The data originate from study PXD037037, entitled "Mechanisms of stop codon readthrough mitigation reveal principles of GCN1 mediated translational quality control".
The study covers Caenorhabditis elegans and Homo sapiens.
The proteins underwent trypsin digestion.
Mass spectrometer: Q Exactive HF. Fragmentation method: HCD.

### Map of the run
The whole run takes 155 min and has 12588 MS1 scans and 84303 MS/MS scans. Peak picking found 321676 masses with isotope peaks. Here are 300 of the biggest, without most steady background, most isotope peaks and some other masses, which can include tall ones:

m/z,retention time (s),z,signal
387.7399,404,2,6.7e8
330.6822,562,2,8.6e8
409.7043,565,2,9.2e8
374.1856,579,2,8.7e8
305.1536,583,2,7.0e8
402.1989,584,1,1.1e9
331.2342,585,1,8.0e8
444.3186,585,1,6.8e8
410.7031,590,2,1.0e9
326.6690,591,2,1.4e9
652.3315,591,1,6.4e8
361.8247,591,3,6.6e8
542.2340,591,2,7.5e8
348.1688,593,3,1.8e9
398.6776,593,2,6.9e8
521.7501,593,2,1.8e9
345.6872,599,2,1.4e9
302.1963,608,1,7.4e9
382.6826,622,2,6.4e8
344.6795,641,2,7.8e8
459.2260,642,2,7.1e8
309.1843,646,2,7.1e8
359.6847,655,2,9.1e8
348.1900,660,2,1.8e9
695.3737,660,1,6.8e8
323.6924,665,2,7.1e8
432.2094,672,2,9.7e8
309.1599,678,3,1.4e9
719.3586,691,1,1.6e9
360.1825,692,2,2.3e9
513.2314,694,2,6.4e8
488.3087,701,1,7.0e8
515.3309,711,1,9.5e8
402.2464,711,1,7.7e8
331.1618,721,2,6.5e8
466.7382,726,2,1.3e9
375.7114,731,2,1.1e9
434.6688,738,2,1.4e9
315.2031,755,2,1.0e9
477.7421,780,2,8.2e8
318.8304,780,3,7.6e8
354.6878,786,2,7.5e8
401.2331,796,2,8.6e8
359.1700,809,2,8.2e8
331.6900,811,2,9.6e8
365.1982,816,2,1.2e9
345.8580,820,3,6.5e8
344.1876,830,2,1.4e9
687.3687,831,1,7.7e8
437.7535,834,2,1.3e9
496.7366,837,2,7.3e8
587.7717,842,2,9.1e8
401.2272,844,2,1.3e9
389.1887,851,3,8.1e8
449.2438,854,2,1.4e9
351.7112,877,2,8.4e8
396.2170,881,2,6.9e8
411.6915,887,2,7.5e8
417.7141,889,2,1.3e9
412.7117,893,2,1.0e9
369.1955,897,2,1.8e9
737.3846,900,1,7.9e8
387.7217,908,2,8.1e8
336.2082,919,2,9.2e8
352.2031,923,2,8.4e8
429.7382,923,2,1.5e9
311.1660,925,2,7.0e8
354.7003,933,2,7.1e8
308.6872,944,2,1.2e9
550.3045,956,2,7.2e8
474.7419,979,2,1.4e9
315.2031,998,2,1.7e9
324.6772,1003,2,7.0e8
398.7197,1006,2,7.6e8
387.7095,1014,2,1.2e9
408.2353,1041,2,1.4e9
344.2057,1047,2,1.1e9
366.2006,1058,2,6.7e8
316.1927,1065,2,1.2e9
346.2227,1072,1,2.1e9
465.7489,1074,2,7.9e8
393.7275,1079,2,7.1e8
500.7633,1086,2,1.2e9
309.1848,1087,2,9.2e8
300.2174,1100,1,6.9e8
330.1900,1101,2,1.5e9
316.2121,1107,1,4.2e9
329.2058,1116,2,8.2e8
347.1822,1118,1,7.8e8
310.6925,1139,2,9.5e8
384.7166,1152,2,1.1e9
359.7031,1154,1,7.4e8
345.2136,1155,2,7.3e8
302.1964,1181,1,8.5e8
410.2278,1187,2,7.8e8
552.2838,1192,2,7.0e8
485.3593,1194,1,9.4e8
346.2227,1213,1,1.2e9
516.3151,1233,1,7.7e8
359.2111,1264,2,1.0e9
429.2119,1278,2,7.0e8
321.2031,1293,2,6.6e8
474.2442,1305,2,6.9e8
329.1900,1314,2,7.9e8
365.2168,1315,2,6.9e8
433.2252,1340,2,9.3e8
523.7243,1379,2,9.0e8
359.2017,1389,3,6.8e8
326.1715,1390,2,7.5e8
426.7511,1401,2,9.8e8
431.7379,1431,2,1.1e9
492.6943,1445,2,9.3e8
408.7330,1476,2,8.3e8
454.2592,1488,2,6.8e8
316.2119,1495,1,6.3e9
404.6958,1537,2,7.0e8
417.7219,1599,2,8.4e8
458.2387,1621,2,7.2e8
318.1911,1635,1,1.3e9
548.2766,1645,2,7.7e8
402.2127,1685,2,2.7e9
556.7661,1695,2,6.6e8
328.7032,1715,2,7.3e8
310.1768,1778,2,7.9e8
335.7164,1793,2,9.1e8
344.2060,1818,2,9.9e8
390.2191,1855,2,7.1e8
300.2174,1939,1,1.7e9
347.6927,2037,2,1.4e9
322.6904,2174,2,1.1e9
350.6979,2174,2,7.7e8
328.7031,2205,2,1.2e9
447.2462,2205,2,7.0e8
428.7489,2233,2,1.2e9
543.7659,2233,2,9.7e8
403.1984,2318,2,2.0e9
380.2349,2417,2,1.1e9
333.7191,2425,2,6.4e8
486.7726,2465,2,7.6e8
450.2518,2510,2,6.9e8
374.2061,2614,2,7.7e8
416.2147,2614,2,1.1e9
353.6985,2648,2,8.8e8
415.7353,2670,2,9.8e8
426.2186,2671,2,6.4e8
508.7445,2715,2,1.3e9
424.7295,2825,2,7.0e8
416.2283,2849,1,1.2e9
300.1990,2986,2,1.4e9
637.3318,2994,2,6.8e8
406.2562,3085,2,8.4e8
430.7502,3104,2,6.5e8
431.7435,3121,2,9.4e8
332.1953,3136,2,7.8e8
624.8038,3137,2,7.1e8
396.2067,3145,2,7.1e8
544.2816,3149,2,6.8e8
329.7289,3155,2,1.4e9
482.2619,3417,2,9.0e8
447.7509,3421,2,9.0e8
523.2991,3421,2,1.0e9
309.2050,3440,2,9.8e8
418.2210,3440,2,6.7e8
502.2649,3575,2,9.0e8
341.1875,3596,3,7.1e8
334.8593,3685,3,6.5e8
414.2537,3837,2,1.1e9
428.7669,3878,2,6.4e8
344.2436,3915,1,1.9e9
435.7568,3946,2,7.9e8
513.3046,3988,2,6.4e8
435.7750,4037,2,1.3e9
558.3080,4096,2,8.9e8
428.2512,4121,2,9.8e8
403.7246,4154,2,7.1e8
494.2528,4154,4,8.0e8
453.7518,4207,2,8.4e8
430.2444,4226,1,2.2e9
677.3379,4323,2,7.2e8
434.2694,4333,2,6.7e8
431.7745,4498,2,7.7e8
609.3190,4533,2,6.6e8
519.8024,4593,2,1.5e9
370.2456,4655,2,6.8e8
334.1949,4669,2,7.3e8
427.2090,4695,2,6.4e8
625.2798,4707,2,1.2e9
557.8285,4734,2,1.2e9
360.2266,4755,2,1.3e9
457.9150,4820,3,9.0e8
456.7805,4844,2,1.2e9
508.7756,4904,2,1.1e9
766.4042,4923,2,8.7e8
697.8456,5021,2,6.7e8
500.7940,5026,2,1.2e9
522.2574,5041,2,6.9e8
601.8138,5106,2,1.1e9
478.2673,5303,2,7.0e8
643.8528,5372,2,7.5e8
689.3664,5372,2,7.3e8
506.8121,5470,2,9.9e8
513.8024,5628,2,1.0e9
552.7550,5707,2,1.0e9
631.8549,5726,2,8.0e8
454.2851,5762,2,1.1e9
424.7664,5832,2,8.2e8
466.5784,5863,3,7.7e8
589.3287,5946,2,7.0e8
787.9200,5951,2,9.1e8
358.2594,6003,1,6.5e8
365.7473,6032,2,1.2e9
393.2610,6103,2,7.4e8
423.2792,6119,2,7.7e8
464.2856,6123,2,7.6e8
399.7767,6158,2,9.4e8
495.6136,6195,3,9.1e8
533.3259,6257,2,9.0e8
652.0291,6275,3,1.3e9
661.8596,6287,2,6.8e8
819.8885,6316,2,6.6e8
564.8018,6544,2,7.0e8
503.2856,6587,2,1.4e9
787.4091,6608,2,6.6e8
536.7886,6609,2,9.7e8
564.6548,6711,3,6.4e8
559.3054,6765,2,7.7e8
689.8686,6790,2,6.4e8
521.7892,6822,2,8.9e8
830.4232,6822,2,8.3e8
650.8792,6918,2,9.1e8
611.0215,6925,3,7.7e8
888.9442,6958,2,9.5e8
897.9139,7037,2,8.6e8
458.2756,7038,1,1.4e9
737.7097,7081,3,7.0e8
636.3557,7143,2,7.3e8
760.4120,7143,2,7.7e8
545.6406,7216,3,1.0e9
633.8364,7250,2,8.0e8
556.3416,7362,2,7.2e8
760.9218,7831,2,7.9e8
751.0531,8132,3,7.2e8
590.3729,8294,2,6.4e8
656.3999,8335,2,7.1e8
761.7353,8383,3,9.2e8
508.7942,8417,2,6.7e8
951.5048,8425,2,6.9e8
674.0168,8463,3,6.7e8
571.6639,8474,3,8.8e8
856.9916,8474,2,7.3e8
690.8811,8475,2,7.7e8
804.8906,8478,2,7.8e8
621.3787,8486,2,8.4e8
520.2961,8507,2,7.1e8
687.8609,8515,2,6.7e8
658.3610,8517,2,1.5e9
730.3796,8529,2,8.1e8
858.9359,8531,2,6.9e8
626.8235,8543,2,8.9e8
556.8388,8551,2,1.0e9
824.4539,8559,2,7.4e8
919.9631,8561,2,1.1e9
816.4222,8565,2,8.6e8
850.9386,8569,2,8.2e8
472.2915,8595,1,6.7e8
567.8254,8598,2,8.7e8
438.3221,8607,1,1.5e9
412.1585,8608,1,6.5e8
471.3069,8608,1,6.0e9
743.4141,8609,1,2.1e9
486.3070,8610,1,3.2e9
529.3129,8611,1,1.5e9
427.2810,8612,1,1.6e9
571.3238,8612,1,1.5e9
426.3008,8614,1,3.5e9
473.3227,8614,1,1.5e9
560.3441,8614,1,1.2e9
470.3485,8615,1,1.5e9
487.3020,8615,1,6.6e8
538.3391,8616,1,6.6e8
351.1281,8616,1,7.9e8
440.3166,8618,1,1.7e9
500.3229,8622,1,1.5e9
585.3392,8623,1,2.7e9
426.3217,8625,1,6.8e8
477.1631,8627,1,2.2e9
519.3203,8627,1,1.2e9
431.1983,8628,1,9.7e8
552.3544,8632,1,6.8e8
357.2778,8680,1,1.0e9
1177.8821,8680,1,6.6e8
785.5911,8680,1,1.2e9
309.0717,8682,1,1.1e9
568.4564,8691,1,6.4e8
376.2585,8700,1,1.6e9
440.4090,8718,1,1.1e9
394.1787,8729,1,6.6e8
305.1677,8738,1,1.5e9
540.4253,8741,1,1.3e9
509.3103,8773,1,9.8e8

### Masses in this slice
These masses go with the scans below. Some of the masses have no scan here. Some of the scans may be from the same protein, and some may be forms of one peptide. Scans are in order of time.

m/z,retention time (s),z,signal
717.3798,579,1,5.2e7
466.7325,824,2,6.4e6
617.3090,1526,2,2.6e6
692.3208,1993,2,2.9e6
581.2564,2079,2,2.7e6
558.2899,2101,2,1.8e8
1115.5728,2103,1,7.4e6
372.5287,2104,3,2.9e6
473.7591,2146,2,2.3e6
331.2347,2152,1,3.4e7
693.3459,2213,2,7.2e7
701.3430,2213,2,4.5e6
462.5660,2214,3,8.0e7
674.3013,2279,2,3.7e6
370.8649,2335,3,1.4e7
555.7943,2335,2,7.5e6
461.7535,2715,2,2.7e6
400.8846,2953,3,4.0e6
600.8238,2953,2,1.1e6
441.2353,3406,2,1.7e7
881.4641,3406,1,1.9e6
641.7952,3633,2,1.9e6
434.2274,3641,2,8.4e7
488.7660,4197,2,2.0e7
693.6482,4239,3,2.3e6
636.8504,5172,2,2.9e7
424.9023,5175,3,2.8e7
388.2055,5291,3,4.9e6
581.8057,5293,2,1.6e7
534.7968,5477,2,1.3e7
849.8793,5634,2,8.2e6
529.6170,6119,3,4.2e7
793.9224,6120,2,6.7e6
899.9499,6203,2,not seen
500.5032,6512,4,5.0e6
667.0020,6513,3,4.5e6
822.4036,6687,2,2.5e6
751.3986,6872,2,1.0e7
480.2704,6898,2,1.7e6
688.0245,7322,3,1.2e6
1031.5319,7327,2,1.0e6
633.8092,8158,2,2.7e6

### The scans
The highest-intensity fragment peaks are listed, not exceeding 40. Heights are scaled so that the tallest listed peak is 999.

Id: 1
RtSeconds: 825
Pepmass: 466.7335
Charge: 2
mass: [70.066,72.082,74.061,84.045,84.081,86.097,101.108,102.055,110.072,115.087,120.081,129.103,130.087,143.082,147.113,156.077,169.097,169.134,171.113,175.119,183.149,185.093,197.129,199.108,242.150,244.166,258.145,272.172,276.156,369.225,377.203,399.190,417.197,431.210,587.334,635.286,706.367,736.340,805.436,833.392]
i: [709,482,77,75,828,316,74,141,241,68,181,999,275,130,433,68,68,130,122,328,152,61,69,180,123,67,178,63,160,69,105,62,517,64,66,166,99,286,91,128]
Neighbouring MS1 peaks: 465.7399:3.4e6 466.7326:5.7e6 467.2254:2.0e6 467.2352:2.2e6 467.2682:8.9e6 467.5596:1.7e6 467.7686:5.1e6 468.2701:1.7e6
Possible peptides:
* VPTTEEEK (confidence 99%)
Fragment assignments: 147.113 = y1; 276.156 = y2; 635.286 = y5; 736.340 = y6; 833.392 = y7; 417.197 = y7^2+; 197.129 = b2; 129.103 = y1-H2O; 130.087 = y1-NH3; 258.145 = y2-H2O; 169.134 = a2; 171.113 = int(PT-CO); 199.108 = int(PT); 70.066 = imm P; 72.082 = imm V; 74.061 = imm T; 84.045 = imm E-H2O; 84.081 = imm K-NH3; 101.108 = imm K; 102.055 = imm E

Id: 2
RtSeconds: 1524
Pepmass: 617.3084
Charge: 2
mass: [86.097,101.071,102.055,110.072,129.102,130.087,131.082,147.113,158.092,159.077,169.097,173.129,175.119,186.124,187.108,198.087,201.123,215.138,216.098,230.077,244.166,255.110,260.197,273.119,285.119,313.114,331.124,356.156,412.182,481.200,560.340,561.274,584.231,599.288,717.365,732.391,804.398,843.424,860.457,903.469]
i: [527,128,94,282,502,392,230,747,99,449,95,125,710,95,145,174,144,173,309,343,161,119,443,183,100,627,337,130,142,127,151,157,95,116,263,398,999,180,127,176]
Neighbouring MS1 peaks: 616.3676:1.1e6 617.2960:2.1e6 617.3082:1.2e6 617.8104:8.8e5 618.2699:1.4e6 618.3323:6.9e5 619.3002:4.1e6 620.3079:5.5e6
Possible peptides:
* TGGGTQGDSNVLK (confidence 99%)
Fragment assignments: 147.113 = y1; 260.197 = y2; 560.340 = y5; 732.391 = y7; 159.077 = b2; 216.098 = b3; 273.119 = b4; 129.102 = y1-H2O; 130.087 = y1-NH3; 843.424 = y8-NH3; 198.087 = b3-H2O; 255.110 = b4-H2O; 356.156 = b5-H2O; 131.082 = a2; 86.097 = imm L/I; 101.071 = imm Q

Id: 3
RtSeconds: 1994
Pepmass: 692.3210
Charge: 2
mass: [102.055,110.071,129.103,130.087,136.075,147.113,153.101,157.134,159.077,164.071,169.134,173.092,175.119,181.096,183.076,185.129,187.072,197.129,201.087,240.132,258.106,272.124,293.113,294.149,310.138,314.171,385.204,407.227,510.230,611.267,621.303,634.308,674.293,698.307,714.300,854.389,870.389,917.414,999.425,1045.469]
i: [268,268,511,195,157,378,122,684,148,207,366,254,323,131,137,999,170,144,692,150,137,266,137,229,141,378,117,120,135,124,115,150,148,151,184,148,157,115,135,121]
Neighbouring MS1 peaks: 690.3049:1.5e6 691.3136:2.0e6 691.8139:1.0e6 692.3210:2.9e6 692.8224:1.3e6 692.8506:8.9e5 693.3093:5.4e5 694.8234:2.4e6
Possible peptides:
* IAEAEGVSTSEM[+31.9898]K (confidence 85%)
Fragment assignments: 147.113 = y1; 310.138 = y2; 714.300 = y6; 870.389 = y8; 999.425 = y9; 185.129 = b2; 314.171 = b3; 385.204 = b4; 129.103 = y1-H2O; 130.087 = y1-NH3; 293.113 = y2-NH3; 157.134 = a2; 258.106 = int(AEG); 272.124 = int(AEA); 102.055 = imm E

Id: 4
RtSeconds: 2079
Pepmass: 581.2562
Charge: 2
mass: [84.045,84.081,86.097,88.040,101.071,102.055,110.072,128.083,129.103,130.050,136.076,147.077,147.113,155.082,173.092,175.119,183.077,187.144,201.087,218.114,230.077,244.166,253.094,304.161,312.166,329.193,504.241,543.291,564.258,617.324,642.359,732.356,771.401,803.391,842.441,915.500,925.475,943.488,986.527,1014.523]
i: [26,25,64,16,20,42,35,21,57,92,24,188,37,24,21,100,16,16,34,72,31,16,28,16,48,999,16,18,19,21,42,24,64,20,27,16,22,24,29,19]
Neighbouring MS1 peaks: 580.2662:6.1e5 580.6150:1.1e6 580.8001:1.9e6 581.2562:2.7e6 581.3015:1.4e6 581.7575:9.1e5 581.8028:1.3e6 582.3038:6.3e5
Possible peptides:
* NDEADLAEER (confidence 90%)
Fragment assignments: 175.119 = y1; 304.161 = y2; 504.241 = y4; 617.324 = y5; 732.356 = y6; 803.391 = y7; 230.077 = b2; 84.045 = imm E-H2O; 86.097 = imm L/I; 88.040 = imm D; 102.055 = imm E

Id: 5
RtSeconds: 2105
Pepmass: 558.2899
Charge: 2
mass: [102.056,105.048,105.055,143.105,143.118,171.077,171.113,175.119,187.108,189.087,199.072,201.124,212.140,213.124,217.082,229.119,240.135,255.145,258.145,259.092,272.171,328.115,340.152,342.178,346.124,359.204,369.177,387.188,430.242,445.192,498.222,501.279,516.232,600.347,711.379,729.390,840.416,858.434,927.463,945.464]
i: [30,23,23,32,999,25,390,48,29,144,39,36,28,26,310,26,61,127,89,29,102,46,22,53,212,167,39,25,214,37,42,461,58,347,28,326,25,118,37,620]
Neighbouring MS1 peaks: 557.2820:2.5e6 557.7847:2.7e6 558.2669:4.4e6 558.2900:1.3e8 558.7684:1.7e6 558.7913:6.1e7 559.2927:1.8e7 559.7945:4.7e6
Possible peptides:
* AVSEEVAASPR (confidence 99%)
Fragment assignments: 175.119 = y1; 272.171 = y2; 359.204 = y3; 430.242 = y4; 501.279 = y5; 600.347 = y6; 729.390 = y7; 858.434 = y8; 945.464 = y9; 171.113 = b2; 258.145 = b3; 387.188 = b4; 516.232 = b5; 255.145 = y2-NH3; 342.178 = y3-NH3; 711.379 = y7-H2O; 840.416 = y8-H2O; 240.135 = b3-H2O; 369.177 = b4-H2O; 498.222 = b5-H2O; 143.118 = a2; 187.108 = int(VS); 189.087 = int(SE-CO); 199.072 = int(SE-H2O); 201.124 = int(EV-CO); 217.082 = int(SE); 229.119 = int(EV); 259.092 = int(EE); 328.115 = int(SEE-H2O); 346.124 = int(SEE); 445.192 = int(VSEE); 102.056 = imm E

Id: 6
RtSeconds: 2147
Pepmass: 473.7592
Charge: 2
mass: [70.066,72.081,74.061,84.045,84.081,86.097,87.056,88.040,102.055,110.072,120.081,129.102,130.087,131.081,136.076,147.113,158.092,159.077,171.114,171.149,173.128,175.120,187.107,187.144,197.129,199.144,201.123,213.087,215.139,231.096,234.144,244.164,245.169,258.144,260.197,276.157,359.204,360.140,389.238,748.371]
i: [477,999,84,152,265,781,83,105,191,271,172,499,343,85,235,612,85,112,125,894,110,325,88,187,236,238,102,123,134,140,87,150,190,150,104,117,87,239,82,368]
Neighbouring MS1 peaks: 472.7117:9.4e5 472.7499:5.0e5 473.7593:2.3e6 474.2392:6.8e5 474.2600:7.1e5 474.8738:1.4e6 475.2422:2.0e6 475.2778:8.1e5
Possible peptides:
* VVTEEIEK (confidence 98%)
Fragment assignments: 147.113 = y1; 276.157 = y2; 389.238 = y3; 748.371 = y6; 199.144 = b2; 129.102 = y1-H2O; 130.087 = y1-NH3; 258.144 = y2-H2O; 171.149 = a2; 173.128 = int(VT-CO); 201.123 = int(VT); 213.087 = int(TE-H2O); 231.096 = int(TE); 360.140 = int(TEE); 72.081 = imm V; 74.061 = imm T; 84.045 = imm E-H2O; 84.081 = imm K-NH3; 86.097 = imm L/I; 102.055 = imm E

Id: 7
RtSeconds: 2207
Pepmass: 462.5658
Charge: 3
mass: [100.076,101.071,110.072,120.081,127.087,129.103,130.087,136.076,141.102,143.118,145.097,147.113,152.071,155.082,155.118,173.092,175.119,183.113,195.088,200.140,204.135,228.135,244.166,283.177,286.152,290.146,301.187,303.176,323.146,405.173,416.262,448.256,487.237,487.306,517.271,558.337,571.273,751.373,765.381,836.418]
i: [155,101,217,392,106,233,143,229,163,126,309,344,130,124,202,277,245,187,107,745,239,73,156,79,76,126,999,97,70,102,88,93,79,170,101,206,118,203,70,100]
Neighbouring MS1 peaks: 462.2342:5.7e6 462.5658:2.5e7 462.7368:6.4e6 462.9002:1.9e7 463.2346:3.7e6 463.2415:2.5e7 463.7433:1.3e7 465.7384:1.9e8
Possible peptides:
* NIQGHASETFPGK (confidence 99%)
Fragment assignments: 147.113 = y1; 204.135 = y2; 301.187 = y3; 448.256 = y4; 765.381 = y7; 836.418 = y8; 487.237 = y9^2+; 228.135 = b2; 129.103 = y1-H2O; 130.087 = y1-NH3; 283.177 = y3-H2O; 571.273 = y11-NH3^2+; 200.140 = a2; 127.087 = int(PG-CO); 155.082 = int(PG); 195.088 = int(GH); 323.146 = int(QGH); 101.071 = imm Q; 110.072 = imm H; 120.081 = imm F

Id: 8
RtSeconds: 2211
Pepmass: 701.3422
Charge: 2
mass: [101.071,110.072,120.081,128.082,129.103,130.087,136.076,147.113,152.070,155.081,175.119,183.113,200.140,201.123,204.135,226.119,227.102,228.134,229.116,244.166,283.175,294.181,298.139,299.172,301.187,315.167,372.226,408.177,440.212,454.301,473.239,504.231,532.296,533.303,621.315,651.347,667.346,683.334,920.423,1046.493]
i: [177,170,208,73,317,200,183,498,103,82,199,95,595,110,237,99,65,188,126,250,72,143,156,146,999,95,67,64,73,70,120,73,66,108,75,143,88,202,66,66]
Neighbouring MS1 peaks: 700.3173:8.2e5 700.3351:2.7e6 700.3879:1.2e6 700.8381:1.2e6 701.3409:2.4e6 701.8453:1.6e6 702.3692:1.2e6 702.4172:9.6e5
Possible peptides: no peptide assigned

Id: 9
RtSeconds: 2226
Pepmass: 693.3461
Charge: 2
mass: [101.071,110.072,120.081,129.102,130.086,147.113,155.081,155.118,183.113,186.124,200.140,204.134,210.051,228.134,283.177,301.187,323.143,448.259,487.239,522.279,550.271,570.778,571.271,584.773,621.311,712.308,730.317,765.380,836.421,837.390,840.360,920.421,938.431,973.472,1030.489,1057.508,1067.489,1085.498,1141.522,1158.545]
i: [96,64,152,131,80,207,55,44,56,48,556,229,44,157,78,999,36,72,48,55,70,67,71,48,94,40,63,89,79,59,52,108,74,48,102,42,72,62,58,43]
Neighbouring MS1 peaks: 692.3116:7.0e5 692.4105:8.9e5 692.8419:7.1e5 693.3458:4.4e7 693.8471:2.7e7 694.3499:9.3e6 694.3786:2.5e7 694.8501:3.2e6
The same neutral mass as scan 7, in a different charge state and at about the same time. The peaks in common include that scan's b2, y1, y2, y3, y4, y7, y8 and y9^2+.
Possible peptides:
* NIQGHASETFPGK (confidence 99%)
Fragment assignments: 147.113 = y1; 204.134 = y2; 301.187 = y3; 448.259 = y4; 765.380 = y7; 836.421 = y8; 973.472 = y9; 487.239 = y9^2+; 1030.489 = y10; 1158.545 = y11; 228.134 = b2; 550.271 = b5; 621.311 = b6; 837.390 = b8; 938.431 = b9; 1085.498 = b10; 129.102 = y1-H2O; 130.086 = y1-NH3; 186.124 = y2-H2O; 283.177 = y3-H2O; 1141.522 = y11-NH3; 570.778 = y11-H2O^2+; 571.271 = y11-NH3^2+; 920.421 = b9-H2O; 1067.489 = b10-H2O; 200.140 = a2; 522.279 = a5; 1057.508 = a10; 155.081 = int(PG); 101.071 = imm Q; 110.072 = imm H; 120.081 = imm F

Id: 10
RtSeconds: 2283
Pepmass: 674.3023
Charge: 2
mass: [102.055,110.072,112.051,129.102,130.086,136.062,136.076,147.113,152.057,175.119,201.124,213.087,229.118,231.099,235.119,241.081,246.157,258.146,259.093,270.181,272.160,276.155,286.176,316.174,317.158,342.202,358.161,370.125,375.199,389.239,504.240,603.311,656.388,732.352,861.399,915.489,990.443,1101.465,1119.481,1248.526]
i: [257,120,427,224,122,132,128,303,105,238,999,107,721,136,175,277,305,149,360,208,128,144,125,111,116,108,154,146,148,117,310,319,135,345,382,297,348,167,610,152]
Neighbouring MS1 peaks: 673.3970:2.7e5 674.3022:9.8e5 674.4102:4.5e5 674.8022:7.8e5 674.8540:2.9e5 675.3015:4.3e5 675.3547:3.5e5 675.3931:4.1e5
Possible peptides:
* VEEEEEVEEAR (confidence 99%)
Fragment assignments: 175.119 = y1; 246.157 = y2; 375.199 = y3; 504.240 = y4; 603.311 = y5; 732.352 = y6; 861.399 = y7; 990.443 = y8; 1119.481 = y9; 1248.526 = y10; 229.118 = b2; 358.161 = b3; 1101.465 = y9-H2O; 201.124 = a2; 231.099 = int(EE-CO); 241.081 = int(EE-H2O); 259.093 = int(EE); 102.055 = imm E

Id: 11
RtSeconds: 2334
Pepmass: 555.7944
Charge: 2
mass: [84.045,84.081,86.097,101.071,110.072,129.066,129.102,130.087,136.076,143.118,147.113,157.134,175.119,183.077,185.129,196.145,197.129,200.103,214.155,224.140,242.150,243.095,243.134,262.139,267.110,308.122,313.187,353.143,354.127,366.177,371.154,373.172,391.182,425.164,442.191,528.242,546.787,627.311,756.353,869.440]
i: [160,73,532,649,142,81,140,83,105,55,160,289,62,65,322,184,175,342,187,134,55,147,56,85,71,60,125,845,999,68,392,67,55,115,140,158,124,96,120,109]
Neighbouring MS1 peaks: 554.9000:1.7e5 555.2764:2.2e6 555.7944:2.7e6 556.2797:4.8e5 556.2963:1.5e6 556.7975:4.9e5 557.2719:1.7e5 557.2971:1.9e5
Possible peptides:
* QLIEVHEDK (confidence 99%)
Fragment assignments: 147.113 = y1; 262.139 = y2; 391.182 = y3; 528.242 = y4; 627.311 = y5; 756.353 = y6; 869.440 = y7; 242.150 = b2; 129.102 = y1-H2O; 130.087 = y1-NH3; 373.172 = y3-H2O; 224.140 = b2-H2O; 101.071 = a1; 214.155 = a2; 546.787 = p-H2O^2+; 366.177 = int(EVH); 84.045 = imm E-H2O; 84.081 = imm K-NH3; 86.097 = imm L/I; 110.072 = imm H

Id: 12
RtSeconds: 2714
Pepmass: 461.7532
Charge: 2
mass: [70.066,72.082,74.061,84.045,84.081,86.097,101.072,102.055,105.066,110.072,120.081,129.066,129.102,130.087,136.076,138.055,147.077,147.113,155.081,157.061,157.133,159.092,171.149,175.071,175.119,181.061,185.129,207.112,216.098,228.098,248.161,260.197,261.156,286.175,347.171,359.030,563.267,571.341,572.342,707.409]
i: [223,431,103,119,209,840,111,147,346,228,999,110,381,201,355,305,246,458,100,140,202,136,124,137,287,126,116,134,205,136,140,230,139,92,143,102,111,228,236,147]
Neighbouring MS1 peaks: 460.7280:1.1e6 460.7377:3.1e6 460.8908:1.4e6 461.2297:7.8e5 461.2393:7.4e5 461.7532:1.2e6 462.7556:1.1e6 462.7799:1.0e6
Possible peptides:
* SQFQALTK (confidence 50%)
* SQAGFVSVK (confidence 15%)
Fragment assignments (best match): 147.113 = y1; 248.161 = y2; 707.409 = y6; 216.098 = b2; 129.102 = y1-H2O; 130.087 = y1-NH3; 286.175 = int(ALT); 347.171 = int(FQA); 74.061 = imm T; 84.045 = imm Q-NH3; 84.081 = imm K-NH3; 86.097 = imm L/I; 101.072 = imm Q; 120.081 = imm F

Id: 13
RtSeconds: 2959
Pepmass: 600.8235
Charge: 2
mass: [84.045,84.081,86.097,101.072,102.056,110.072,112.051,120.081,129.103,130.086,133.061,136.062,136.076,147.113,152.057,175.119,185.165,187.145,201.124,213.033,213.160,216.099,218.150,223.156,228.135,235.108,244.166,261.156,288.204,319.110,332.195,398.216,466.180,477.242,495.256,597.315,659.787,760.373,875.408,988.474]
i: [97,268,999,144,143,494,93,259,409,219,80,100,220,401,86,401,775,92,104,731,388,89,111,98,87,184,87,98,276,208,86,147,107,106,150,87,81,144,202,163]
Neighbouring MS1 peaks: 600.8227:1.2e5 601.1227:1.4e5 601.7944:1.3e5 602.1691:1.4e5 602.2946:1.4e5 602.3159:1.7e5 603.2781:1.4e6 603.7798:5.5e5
Possible peptides:
* LVIDYAQHNK (confidence 99%)
Fragment assignments: 147.113 = y1; 261.156 = y2; 398.216 = y3; 597.315 = y5; 760.373 = y6; 875.408 = y7; 988.474 = y8; 213.160 = b2; 129.103 = y1-H2O; 130.086 = y1-NH3; 185.165 = a2; 235.108 = int(YA); 84.045 = imm Q-NH3; 84.081 = imm K-NH3; 86.097 = imm L/I; 101.072 = imm Q; 110.072 = imm H; 136.076 = imm Y

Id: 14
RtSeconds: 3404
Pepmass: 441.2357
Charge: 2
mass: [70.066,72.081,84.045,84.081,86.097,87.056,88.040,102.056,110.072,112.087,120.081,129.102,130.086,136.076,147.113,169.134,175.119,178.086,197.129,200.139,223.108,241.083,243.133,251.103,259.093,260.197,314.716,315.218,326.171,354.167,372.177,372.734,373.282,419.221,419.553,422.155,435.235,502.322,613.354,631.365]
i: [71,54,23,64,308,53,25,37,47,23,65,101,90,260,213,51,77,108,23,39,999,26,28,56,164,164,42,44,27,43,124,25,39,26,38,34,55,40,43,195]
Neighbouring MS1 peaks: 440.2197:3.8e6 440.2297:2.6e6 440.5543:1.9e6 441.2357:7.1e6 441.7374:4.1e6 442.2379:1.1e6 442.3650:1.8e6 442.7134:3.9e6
Possible peptides:
* SYEEIIK (confidence 99%)
Fragment assignments: 147.113 = y1; 260.197 = y2; 373.282 = y3; 502.322 = y4; 631.365 = y5; 251.103 = b2; 129.102 = y1-H2O; 130.086 = y1-NH3; 613.354 = y5-H2O; 223.108 = a2; 241.083 = int(EE-H2O); 243.133 = int(EI); 259.093 = int(EE); 354.167 = int(EEI-H2O); 372.177 = int(EEI); 422.155 = int(YEE); 84.045 = imm E-H2O; 84.081 = imm K-NH3; 86.097 = imm L/I; 102.056 = imm E; 136.076 = imm Y

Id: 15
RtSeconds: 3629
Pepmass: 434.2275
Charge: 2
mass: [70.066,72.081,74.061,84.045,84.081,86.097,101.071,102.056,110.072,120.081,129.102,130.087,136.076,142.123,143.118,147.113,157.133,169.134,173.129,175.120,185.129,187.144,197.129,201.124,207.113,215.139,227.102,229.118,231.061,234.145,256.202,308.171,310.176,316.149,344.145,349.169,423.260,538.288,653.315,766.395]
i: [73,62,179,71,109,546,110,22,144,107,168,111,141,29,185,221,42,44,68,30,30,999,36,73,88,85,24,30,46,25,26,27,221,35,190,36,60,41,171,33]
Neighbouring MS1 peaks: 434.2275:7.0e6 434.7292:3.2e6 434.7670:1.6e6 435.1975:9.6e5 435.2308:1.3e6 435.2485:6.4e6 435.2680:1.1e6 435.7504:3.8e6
Possible peptides:
* TLDDLYK (confidence 50%)
* TIDDIYK (confidence 50%)
Fragment assignments (best match): 147.113 = y1; 310.176 = y2; 423.260 = y3; 538.288 = y4; 653.315 = y5; 766.395 = y6; 215.139 = b2; 129.102 = y1-H2O; 130.087 = y1-NH3; 197.129 = b2-H2O; 74.061 = a1; 187.144 = a2; 201.124 = int(LD-CO); 229.118 = int(LD); 231.061 = int(DD); 344.145 = int(LDD); 84.081 = imm K-NH3; 86.097 = imm L/I; 136.076 = imm Y

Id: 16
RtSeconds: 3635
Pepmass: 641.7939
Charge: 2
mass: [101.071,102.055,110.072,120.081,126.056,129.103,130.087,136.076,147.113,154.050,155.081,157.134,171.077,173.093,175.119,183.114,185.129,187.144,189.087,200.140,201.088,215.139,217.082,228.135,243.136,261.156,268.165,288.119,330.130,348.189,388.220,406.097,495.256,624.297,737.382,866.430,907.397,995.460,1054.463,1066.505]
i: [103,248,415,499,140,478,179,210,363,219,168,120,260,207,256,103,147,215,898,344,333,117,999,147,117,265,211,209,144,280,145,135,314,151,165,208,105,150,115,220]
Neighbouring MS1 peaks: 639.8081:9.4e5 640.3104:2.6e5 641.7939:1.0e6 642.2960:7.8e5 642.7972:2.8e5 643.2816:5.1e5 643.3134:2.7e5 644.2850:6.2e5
Possible peptides:
* SEAEELEFSNK (confidence 99%)
Fragment assignments: 147.113 = y1; 261.156 = y2; 348.189 = y3; 495.256 = y4; 624.297 = y5; 737.382 = y6; 866.430 = y7; 995.460 = y8; 1066.505 = y9; 217.082 = b2; 288.119 = b3; 129.103 = y1-H2O; 130.087 = y1-NH3; 189.087 = a2; 173.093 = int(EA-CO); 201.088 = int(EA); 215.139 = int(EL-CO); 243.136 = int(EL); 330.130 = int(EAE); 102.055 = imm E; 120.081 = imm F

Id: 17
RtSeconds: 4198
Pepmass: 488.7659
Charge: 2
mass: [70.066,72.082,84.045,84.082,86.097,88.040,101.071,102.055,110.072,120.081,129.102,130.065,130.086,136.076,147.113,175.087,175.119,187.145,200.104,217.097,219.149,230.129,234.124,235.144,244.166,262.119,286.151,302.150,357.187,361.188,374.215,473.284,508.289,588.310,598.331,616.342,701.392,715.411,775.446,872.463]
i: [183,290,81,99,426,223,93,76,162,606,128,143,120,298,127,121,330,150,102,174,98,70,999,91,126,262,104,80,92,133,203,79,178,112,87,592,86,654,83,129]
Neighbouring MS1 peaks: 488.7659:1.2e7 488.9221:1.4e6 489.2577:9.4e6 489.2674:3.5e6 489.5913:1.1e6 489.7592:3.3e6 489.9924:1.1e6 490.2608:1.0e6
Possible peptides:
* NFVELAQR (confidence 95%)
Fragment assignments: 175.119 = y1; 374.215 = y3; 616.342 = y5; 715.411 = y6; 262.119 = b2; 361.188 = b3; 286.151 = y2-NH3; 357.187 = y3-NH3; 598.331 = y5-H2O; 234.124 = a2; 200.104 = int(AQ); 72.082 = imm V; 84.045 = imm E-H2O; 86.097 = imm L/I; 101.071 = imm Q; 102.055 = imm E; 120.081 = imm F

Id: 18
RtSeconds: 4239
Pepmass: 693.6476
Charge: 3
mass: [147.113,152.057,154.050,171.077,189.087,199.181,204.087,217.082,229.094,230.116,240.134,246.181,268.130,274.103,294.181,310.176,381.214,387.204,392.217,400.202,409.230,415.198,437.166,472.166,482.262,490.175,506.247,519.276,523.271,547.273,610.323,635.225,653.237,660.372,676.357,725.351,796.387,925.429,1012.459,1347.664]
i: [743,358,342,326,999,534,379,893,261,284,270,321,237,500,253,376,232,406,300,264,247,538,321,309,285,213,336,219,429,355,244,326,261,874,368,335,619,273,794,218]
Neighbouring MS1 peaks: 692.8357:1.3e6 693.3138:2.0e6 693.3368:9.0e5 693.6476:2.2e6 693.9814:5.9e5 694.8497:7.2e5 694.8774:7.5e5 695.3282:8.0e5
Possible peptides:
* SESDAYIATQSEADQTAYK as its M+1 isotope (confidence 99%)
Fragment assignments: 147.113 = y1; 310.176 = y2; 381.214 = y3; 482.262 = y4; 610.323 = y5; 725.351 = y6; 796.387 = y7; 925.429 = y8; 1012.459 = y9; 217.082 = b2; 490.175 = b5; 653.237 = b6; 472.166 = b5-H2O; 635.225 = b6-H2O; 189.087 = a2; 230.116 = int(TQ); 274.103 = int(SDA); 437.166 = int(SDAY)

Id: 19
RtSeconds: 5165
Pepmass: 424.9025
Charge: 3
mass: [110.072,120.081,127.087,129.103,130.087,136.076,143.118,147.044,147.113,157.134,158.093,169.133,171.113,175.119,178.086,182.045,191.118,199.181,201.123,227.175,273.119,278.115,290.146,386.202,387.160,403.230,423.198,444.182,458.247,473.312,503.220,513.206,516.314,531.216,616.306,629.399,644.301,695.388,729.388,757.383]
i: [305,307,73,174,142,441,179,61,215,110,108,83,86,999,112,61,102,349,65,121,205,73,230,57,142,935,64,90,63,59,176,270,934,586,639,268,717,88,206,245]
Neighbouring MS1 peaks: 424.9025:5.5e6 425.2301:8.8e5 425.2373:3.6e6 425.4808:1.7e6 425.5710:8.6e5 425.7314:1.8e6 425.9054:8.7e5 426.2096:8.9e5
Possible peptides:
* RDDGSLLIIDR (confidence 99%)
Fragment assignments: 175.119 = y1; 290.146 = y2; 403.230 = y3; 516.314 = y4; 629.399 = y5; 387.160 = b3; 444.182 = b4; 531.216 = b5; 644.301 = b6; 757.383 = b7; 158.093 = y1-NH3; 273.119 = y2-NH3; 386.202 = y3-NH3; 513.206 = b5-H2O; 503.220 = a5; 616.306 = a6; 729.388 = a7; 199.181 = int(LL-CO); 201.123 = int(SL); 227.175 = int(LL)

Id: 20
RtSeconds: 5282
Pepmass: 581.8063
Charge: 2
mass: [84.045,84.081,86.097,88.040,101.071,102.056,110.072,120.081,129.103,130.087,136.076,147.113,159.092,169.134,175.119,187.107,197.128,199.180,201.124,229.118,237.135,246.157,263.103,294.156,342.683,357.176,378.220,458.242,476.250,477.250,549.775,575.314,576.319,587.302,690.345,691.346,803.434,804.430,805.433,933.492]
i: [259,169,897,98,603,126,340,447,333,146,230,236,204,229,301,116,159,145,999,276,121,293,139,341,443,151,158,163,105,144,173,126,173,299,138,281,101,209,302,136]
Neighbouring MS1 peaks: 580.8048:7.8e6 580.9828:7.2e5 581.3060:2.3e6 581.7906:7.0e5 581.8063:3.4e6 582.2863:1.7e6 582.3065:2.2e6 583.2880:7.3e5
Possible peptides:
* HVHVNPVFDV (confidence 90%)
Fragment assignments: 690.345 = y6; 237.135 = b2; 587.302 = b5; 294.156 = b5^2+; 342.683 = b6^2+; 458.242 = int(NPVF); 88.040 = imm D; 110.072 = imm H; 120.081 = imm F

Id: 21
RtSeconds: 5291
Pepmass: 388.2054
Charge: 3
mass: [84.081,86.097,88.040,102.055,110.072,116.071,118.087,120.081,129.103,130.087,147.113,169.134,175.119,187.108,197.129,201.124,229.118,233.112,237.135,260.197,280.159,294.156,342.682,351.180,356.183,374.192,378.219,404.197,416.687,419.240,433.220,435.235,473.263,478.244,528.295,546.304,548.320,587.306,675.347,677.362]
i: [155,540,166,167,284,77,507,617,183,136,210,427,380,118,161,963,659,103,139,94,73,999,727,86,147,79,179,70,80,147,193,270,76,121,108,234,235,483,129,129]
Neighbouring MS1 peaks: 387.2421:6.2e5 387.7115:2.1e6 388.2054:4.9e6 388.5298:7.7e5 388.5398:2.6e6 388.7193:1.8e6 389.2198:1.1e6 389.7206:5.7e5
The same neutral mass as scan 20, in a different charge state and at about the same time. The peaks in common include that scan's b2, b5, b5^2+ and b6^2+.
Possible peptides:
* HVHVNPVFDV (confidence 99%)
Fragment assignments: 118.087 = y1; 233.112 = y2; 237.135 = b2; 374.192 = b3; 473.263 = b4; 587.306 = b5; 294.156 = b5^2+; 342.682 = b6^2+; 356.183 = b3-H2O; 351.180 = int(HVN); 88.040 = imm D; 110.072 = imm H; 120.081 = imm F

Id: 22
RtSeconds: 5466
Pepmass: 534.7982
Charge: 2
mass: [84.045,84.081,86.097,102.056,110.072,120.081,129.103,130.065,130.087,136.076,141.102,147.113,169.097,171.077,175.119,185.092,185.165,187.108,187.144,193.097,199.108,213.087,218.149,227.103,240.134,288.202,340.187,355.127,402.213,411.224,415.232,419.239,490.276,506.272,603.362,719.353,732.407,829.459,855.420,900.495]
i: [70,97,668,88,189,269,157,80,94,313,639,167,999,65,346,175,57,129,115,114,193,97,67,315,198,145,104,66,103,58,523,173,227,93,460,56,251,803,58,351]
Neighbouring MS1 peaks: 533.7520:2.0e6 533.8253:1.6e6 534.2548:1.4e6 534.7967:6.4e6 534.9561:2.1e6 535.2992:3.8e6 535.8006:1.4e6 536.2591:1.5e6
Possible peptides:
* APAPELAPFR (confidence 99%)
Fragment assignments: 175.119 = y1; 419.239 = y3; 490.276 = y4; 603.362 = y5; 732.407 = y6; 829.459 = y7; 415.232 = y7^2+; 900.495 = y8; 169.097 = b2; 240.134 = b3; 402.213 = y3-NH3; 141.102 = a2; 199.108 = int(PE-CO); 227.103 = int(PE); 340.187 = int(PEL); 411.224 = int(APEL); 84.045 = imm E-H2O; 86.097 = imm L/I; 102.056 = imm E; 120.081 = imm F

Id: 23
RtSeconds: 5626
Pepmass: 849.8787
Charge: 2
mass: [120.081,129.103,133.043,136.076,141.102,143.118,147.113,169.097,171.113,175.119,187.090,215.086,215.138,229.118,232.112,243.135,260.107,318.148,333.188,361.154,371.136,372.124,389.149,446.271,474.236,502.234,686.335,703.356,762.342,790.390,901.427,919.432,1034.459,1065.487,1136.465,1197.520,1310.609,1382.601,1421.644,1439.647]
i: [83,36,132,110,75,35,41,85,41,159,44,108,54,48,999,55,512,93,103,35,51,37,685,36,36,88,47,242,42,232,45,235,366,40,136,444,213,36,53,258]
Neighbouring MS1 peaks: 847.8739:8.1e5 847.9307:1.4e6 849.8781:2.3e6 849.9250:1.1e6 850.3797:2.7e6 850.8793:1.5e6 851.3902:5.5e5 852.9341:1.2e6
Possible peptides:
* C[+57.0215]VELYDESPC[+57.0215]LGTR (confidence 99%)
Fragment assignments: 175.119 = y1; 333.188 = y3; 446.271 = y4; 703.356 = y6; 790.390 = y7; 919.432 = y8; 1034.459 = y9; 1197.520 = y10; 1310.609 = y11; 1439.647 = y12; 260.107 = b2; 389.149 = b3; 502.234 = b4; 686.335 = y6-NH3; 901.427 = y8-H2O; 1421.644 = y12-H2O; 371.136 = b3-H2O; 133.043 = a1; 232.112 = a2; 361.154 = a3; 474.236 = a4; 143.118 = int(LG-CO); 171.113 = int(LG); 215.138 = int(EL-CO); 229.118 = int(VE); 243.135 = int(EL); 136.076 = imm Y

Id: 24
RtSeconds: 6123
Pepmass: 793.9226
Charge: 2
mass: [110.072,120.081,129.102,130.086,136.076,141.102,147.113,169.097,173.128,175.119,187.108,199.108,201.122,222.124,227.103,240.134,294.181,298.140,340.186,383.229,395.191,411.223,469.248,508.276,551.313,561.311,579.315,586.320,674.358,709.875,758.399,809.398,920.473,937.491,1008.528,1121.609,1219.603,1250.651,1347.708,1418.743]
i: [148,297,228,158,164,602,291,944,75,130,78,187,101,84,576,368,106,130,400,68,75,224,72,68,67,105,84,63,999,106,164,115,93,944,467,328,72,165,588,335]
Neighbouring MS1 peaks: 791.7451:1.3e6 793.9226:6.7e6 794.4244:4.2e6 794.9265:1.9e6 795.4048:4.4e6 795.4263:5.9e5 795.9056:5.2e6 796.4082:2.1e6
Compared with scan 22, this peptide measures about 518.25 Da heavier. Shared peaks include scan 22's b2 and b3. Shifted by that mass: that scan's y3 to 937.491 (y7 here), y4 to 1008.528 (y8 here), y5 to 1121.609 (y9 here), y6 to 1250.651 (y10 here), y7 to 1347.708 (y11 here).
Possible peptides:
* APAPELAPFRDQFK (confidence 99%)
Fragment assignments: 147.113 = y1; 294.181 = y2; 937.491 = y7; 469.248 = y7^2+; 1008.528 = y8; 1121.609 = y9; 561.311 = y9^2+; 1250.651 = y10; 1347.708 = y11; 674.358 = y11^2+; 1418.743 = y12; 709.875 = y12^2+; 758.399 = y13^2+; 169.097 = b2; 240.134 = b3; 579.315 = b6; 129.102 = y1-H2O; 130.086 = y1-NH3; 222.124 = b3-H2O; 141.102 = a2; 199.108 = int(PE-CO); 227.103 = int(PE); 298.140 = int(APE); 340.186 = int(PEL); 395.191 = int(PAPE); 411.223 = int(APEL); 508.276 = int(PAPEL); 120.081 = imm F

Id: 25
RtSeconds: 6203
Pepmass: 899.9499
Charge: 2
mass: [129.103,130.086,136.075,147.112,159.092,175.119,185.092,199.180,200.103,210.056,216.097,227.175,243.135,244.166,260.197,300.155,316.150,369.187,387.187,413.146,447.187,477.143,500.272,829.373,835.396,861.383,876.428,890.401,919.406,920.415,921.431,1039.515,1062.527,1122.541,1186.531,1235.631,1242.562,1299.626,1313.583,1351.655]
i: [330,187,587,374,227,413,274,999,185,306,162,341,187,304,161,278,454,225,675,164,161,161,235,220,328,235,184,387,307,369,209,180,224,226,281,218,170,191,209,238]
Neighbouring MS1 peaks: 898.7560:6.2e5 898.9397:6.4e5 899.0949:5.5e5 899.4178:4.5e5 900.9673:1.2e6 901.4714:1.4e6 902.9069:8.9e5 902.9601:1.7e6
Possible peptides:
* SDIALIM[+15.9949]YTSGTTGQPK (confidence 99%)
Fragment assignments: 147.112 = y1; 244.166 = y2; 1039.515 = y10; 1186.531 = y11; 1299.626 = y12; 316.150 = b3; 387.187 = b4; 500.272 = b5; 129.103 = y1-H2O; 130.086 = y1-NH3; 1122.541 = y11-CH4SO; 1235.631 = y12-CH4SO; 300.155 = int(DIA); 136.075 = imm Y

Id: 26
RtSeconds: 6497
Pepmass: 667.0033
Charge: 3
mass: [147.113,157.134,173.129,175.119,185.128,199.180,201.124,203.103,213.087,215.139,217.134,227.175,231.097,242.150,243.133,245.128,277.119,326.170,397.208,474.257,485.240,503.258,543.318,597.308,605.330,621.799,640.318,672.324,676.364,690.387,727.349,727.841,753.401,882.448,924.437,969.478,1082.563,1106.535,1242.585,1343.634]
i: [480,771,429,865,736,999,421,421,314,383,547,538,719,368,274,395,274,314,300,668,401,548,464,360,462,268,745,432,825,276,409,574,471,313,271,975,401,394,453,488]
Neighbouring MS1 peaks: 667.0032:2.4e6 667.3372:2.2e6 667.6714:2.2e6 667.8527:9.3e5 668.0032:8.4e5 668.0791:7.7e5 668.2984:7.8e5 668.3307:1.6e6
Possible peptides:
* LATELQTC[+57.0215]LSELHEQAR (confidence 99%)
Fragment assignments: 175.119 = y1; 503.258 = y4; 640.318 = y5; 753.401 = y6; 882.448 = y7; 969.478 = y8; 485.240 = y8^2+; 1082.563 = y9; 1242.585 = y10; 621.799 = y10^2+; 1343.634 = y11; 672.324 = y11^2+; 185.128 = b2; 727.349 = y12-H2O^2+; 727.841 = y12-NH3^2+; 397.208 = b4-H2O; 157.134 = a2; 173.129 = int(LS-CO); 201.124 = int(LS); 203.103 = int(TE-CO); 213.087 = int(TE-H2O); 215.139 = int(EL-CO); 231.097 = int(TE); 242.150 = int(LQ); 243.133 = int(EL)

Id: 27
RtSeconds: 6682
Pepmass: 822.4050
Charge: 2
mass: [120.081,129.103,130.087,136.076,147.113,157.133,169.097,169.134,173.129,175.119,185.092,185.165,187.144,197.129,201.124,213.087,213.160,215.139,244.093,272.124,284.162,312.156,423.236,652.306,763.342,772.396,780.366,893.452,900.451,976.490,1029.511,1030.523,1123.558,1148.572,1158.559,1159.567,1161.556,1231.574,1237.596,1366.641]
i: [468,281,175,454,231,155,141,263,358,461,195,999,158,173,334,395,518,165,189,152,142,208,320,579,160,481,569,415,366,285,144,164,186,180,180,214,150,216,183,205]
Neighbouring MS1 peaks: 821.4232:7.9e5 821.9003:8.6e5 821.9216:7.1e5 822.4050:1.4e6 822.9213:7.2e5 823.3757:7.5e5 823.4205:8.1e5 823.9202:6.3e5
Possible peptides:
* VIENFM[+15.9949]IQGGDFTR as its M+1 isotope (confidence 90%)
Fragment assignments: 175.119 = y1; 423.236 = y3; 652.306 = y6; 780.366 = y7; 893.452 = y8; 213.160 = b2; 763.342 = y7-NH3; 976.490 = y9-CH4SO; 1123.558 = y10-CH4SO; 1237.596 = y11-CH4SO; 1366.641 = y12-CH4SO; 185.165 = a2; 244.093 = int(EN); 120.081 = imm F

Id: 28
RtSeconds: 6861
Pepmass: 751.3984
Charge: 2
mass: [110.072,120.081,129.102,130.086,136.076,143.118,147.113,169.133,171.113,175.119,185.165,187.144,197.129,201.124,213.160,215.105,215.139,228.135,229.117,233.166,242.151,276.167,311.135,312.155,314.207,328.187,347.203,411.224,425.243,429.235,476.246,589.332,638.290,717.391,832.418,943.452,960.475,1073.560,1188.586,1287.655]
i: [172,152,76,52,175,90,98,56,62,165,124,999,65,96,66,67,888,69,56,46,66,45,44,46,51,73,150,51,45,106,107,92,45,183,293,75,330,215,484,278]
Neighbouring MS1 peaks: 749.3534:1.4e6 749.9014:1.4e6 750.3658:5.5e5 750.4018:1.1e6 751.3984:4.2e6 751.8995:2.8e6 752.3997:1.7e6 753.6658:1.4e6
Possible peptides:
* TLVDLQDQLEATR (confidence 99%)
Fragment assignments: 175.119 = y1; 276.167 = y2; 347.203 = y3; 476.246 = y4; 589.332 = y5; 717.391 = y6; 832.418 = y7; 960.475 = y8; 1073.560 = y9; 1188.586 = y10; 1287.655 = y11; 215.139 = b2; 314.207 = b3; 429.235 = b4; 943.452 = y8-NH3; 197.129 = b2-H2O; 411.224 = b4-H2O; 187.144 = a2; 185.165 = int(LV-CO); 201.124 = int(DL-CO); 213.160 = int(LV); 229.117 = int(DL); 242.151 = int(LQ); 328.187 = int(LVD)

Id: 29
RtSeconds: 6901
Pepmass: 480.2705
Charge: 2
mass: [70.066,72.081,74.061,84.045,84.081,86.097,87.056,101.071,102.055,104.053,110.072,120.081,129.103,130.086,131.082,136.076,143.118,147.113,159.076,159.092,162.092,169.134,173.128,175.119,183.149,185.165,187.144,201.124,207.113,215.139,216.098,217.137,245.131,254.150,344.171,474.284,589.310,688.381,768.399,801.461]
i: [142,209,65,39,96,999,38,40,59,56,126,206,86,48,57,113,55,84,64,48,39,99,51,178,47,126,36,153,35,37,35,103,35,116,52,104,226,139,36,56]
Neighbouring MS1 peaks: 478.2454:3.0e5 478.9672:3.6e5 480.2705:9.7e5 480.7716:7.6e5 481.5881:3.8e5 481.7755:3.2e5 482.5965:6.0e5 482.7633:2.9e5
Possible peptides:
* GTLVDIWR (confidence 99%)
Fragment assignments: 175.119 = y1; 474.284 = y3; 589.310 = y4; 688.381 = y5; 801.461 = y6; 159.076 = b2; 344.171 = y2-NH3; 254.150 = b3-H2O; 131.082 = a2; 187.144 = int(TL-CO); 215.139 = int(TL); 72.081 = imm V; 74.061 = imm T; 86.097 = imm L/I; 159.092 = imm W

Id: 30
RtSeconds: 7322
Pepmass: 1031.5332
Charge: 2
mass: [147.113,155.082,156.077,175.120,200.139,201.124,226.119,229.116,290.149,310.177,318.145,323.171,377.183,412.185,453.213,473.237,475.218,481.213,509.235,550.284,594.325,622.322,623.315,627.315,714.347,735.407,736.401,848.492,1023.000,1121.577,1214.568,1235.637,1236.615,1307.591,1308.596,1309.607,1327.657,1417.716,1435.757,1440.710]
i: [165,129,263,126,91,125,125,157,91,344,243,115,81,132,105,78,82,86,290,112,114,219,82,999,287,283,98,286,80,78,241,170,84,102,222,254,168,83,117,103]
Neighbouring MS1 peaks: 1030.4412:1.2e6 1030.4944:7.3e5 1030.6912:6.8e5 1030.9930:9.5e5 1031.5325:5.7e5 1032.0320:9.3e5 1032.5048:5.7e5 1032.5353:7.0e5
Possible peptides:
* PPQGEILISGENISPGYYK (confidence 99%)
Fragment assignments: 147.113 = y1; 310.177 = y2; 473.237 = y3; 627.315 = y5; 714.347 = y6; 1214.568 = y11; 1327.657 = y12; 323.171 = b3; 509.235 = b5; 622.322 = b6; 735.407 = b7; 848.492 = b8; 1121.577 = b11; 1235.637 = b12; 1435.757 = b14; 1417.716 = b14-H2O; 594.325 = a6; 155.082 = int(PG); 201.124 = int(IS); 226.119 = int(PQ); 318.145 = int(PGY); 412.185 = int(PQGE); 481.213 = int(PGYY)

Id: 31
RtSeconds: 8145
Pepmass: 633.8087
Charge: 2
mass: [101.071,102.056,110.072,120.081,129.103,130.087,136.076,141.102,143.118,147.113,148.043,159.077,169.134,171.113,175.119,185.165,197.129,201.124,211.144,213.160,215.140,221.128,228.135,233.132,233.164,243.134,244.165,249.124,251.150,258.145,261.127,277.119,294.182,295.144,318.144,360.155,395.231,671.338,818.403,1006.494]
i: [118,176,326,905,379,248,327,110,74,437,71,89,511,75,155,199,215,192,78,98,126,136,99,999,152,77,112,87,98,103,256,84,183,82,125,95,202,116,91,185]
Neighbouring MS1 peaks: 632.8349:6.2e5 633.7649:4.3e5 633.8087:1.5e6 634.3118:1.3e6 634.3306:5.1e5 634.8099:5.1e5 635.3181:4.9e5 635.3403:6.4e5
Possible peptides:
* M[+15.9949]LSTFFETFK (confidence 99%)
Fragment assignments: 147.113 = y1; 294.182 = y2; 395.231 = y3; 671.338 = y5; 818.403 = y6; 1006.494 = y8; 261.127 = b2; 129.103 = y1-H2O; 130.087 = y1-NH3; 197.129 = b2-CH4SO; 233.132 = a2; 201.124 = int(LS); 221.128 = int(TF-CO); 249.124 = int(TF); 277.119 = int(FE); 295.144 = int(FF); 102.056 = imm E; 120.081 = imm F

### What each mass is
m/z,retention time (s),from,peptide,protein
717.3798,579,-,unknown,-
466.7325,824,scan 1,VPTTEEEK,Geranylgeranyl transferase type-2 subunit alpha (Q9TYY0)
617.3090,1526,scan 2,TGGGTQGDSNVLK,mtr-4
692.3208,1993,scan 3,IAEAEGVSTSEM[+31.9898]K,acs-4
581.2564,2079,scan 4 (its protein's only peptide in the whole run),NDEADLAEER,ooc-3 (rests on one peptide)
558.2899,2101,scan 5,AVSEEVAASPR,acs-4
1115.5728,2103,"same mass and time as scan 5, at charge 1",AVSEEVAASPR,acs-4
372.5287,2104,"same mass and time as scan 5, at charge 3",AVSEEVAASPR,acs-4
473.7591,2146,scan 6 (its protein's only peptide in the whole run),VVTEEIEK,T26G10.1 (rests on one peptide)
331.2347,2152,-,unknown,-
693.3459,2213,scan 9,NIQGHASETFPGK,acs-4
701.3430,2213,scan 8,unknown,-
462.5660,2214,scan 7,NIQGHASETFPGK,acs-4
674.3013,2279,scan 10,VEEEEEVEEAR,mtr-4
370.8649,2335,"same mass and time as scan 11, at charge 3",QLIEVHEDK,acs-4
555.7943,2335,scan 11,QLIEVHEDK,acs-4
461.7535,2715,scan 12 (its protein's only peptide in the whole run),SQFQALTK (only a guess),"spig-1, if the peptide is right (rests on one peptide)"
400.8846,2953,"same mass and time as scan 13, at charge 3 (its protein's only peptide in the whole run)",LVIDYAQHNK,vps-25 (rests on one peptide)
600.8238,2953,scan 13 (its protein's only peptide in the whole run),LVIDYAQHNK,vps-25 (rests on one peptide)
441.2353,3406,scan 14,SYEEIIK,Geranylgeranyl transferase type-2 subunit alpha (Q9TYY0)
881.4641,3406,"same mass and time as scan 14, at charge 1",SYEEIIK,Geranylgeranyl transferase type-2 subunit alpha (Q9TYY0)
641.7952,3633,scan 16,SEAEELEFSNK,Geranylgeranyl transferase type-2 subunit alpha (Q9TYY0)
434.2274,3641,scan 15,TLDDLYK (I or L uncertain),acs-4
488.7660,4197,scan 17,NFVELAQR,cyn-6
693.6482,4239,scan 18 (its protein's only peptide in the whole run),SESDAYIATQSEADQTAYK as its M+1 isotope,spig-1 (rests on one peptide)
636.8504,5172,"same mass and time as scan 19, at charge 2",RDDGSLLIIDR,acs-4
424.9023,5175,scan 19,RDDGSLLIIDR,acs-4
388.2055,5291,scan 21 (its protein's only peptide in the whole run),HVHVNPVFDV,TNFR-Cys domain-containing protein (H2L0K1) (rests on one peptide)
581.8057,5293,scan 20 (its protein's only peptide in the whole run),HVHVNPVFDV,TNFR-Cys domain-containing protein (H2L0K1) (rests on one peptide)
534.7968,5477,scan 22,APAPELAPFR,acs-4
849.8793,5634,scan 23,C[+57.0215]VELYDESPC[+57.0215]LGTR,acs-4
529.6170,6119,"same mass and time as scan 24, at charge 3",APAPELAPFRDQFK,acs-4
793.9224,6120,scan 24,APAPELAPFRDQFK,acs-4
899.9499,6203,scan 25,SDIALIM[+15.9949]YTSGTTGQPK,acs-4
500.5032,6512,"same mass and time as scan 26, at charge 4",LATELQTC[+57.0215]LSELHEQAR,mtr-4
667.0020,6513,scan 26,LATELQTC[+57.0215]LSELHEQAR,mtr-4
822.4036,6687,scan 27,VIENFM[+15.9949]IQGGDFTR as its M+1 isotope,cyn-6
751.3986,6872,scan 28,TLVDLQDQLEATR,mtr-4
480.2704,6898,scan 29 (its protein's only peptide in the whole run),GTLVDIWR,mtm-3 (rests on one peptide)
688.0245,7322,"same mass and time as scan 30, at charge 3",PPQGEILISGENISPGYYK,acs-4
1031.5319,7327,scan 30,PPQGEILISGENISPGYYK,acs-4
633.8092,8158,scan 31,M[+15.9949]LSTFFETFK,DUF148 domain-containing protein (Q21151)

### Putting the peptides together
- Scans 1, 14 and 16: 3 peptides of Geranylgeranyl transferase type-2 subunit alpha (CELE_M57.2, Q9TYY0). These scans cover residues 7-14, 175-185 and 409-415 of its 580 residues.
- Scans 2, 10, 26 and 28: 4 peptides of mRNA transport homolog 4 (mtr-4, Q23223). These scans cover residues 69-79, 351-363, 612-624 and 908-924 of its 1026 residues.
- Scans 3, 5, 7, 9, 11, 15, 19, 22, 23, 24, 25 and 30: 11 peptides of long-chain-fatty-acid--CoA ligase (acs-4, Q20121). These scans cover residues 80-92, 102-124, 251-264, 288-304, 402-412, 531-549, 576-586, 642-654 and 720-726 of its 731 residues.
- Scans 17 and 27: 2 peptides of Peptidyl-prolyl cis-trans isomerase 6 (cyn-6, P52014). These scans cover residues 57-64 and 78-91 of its 201 residues.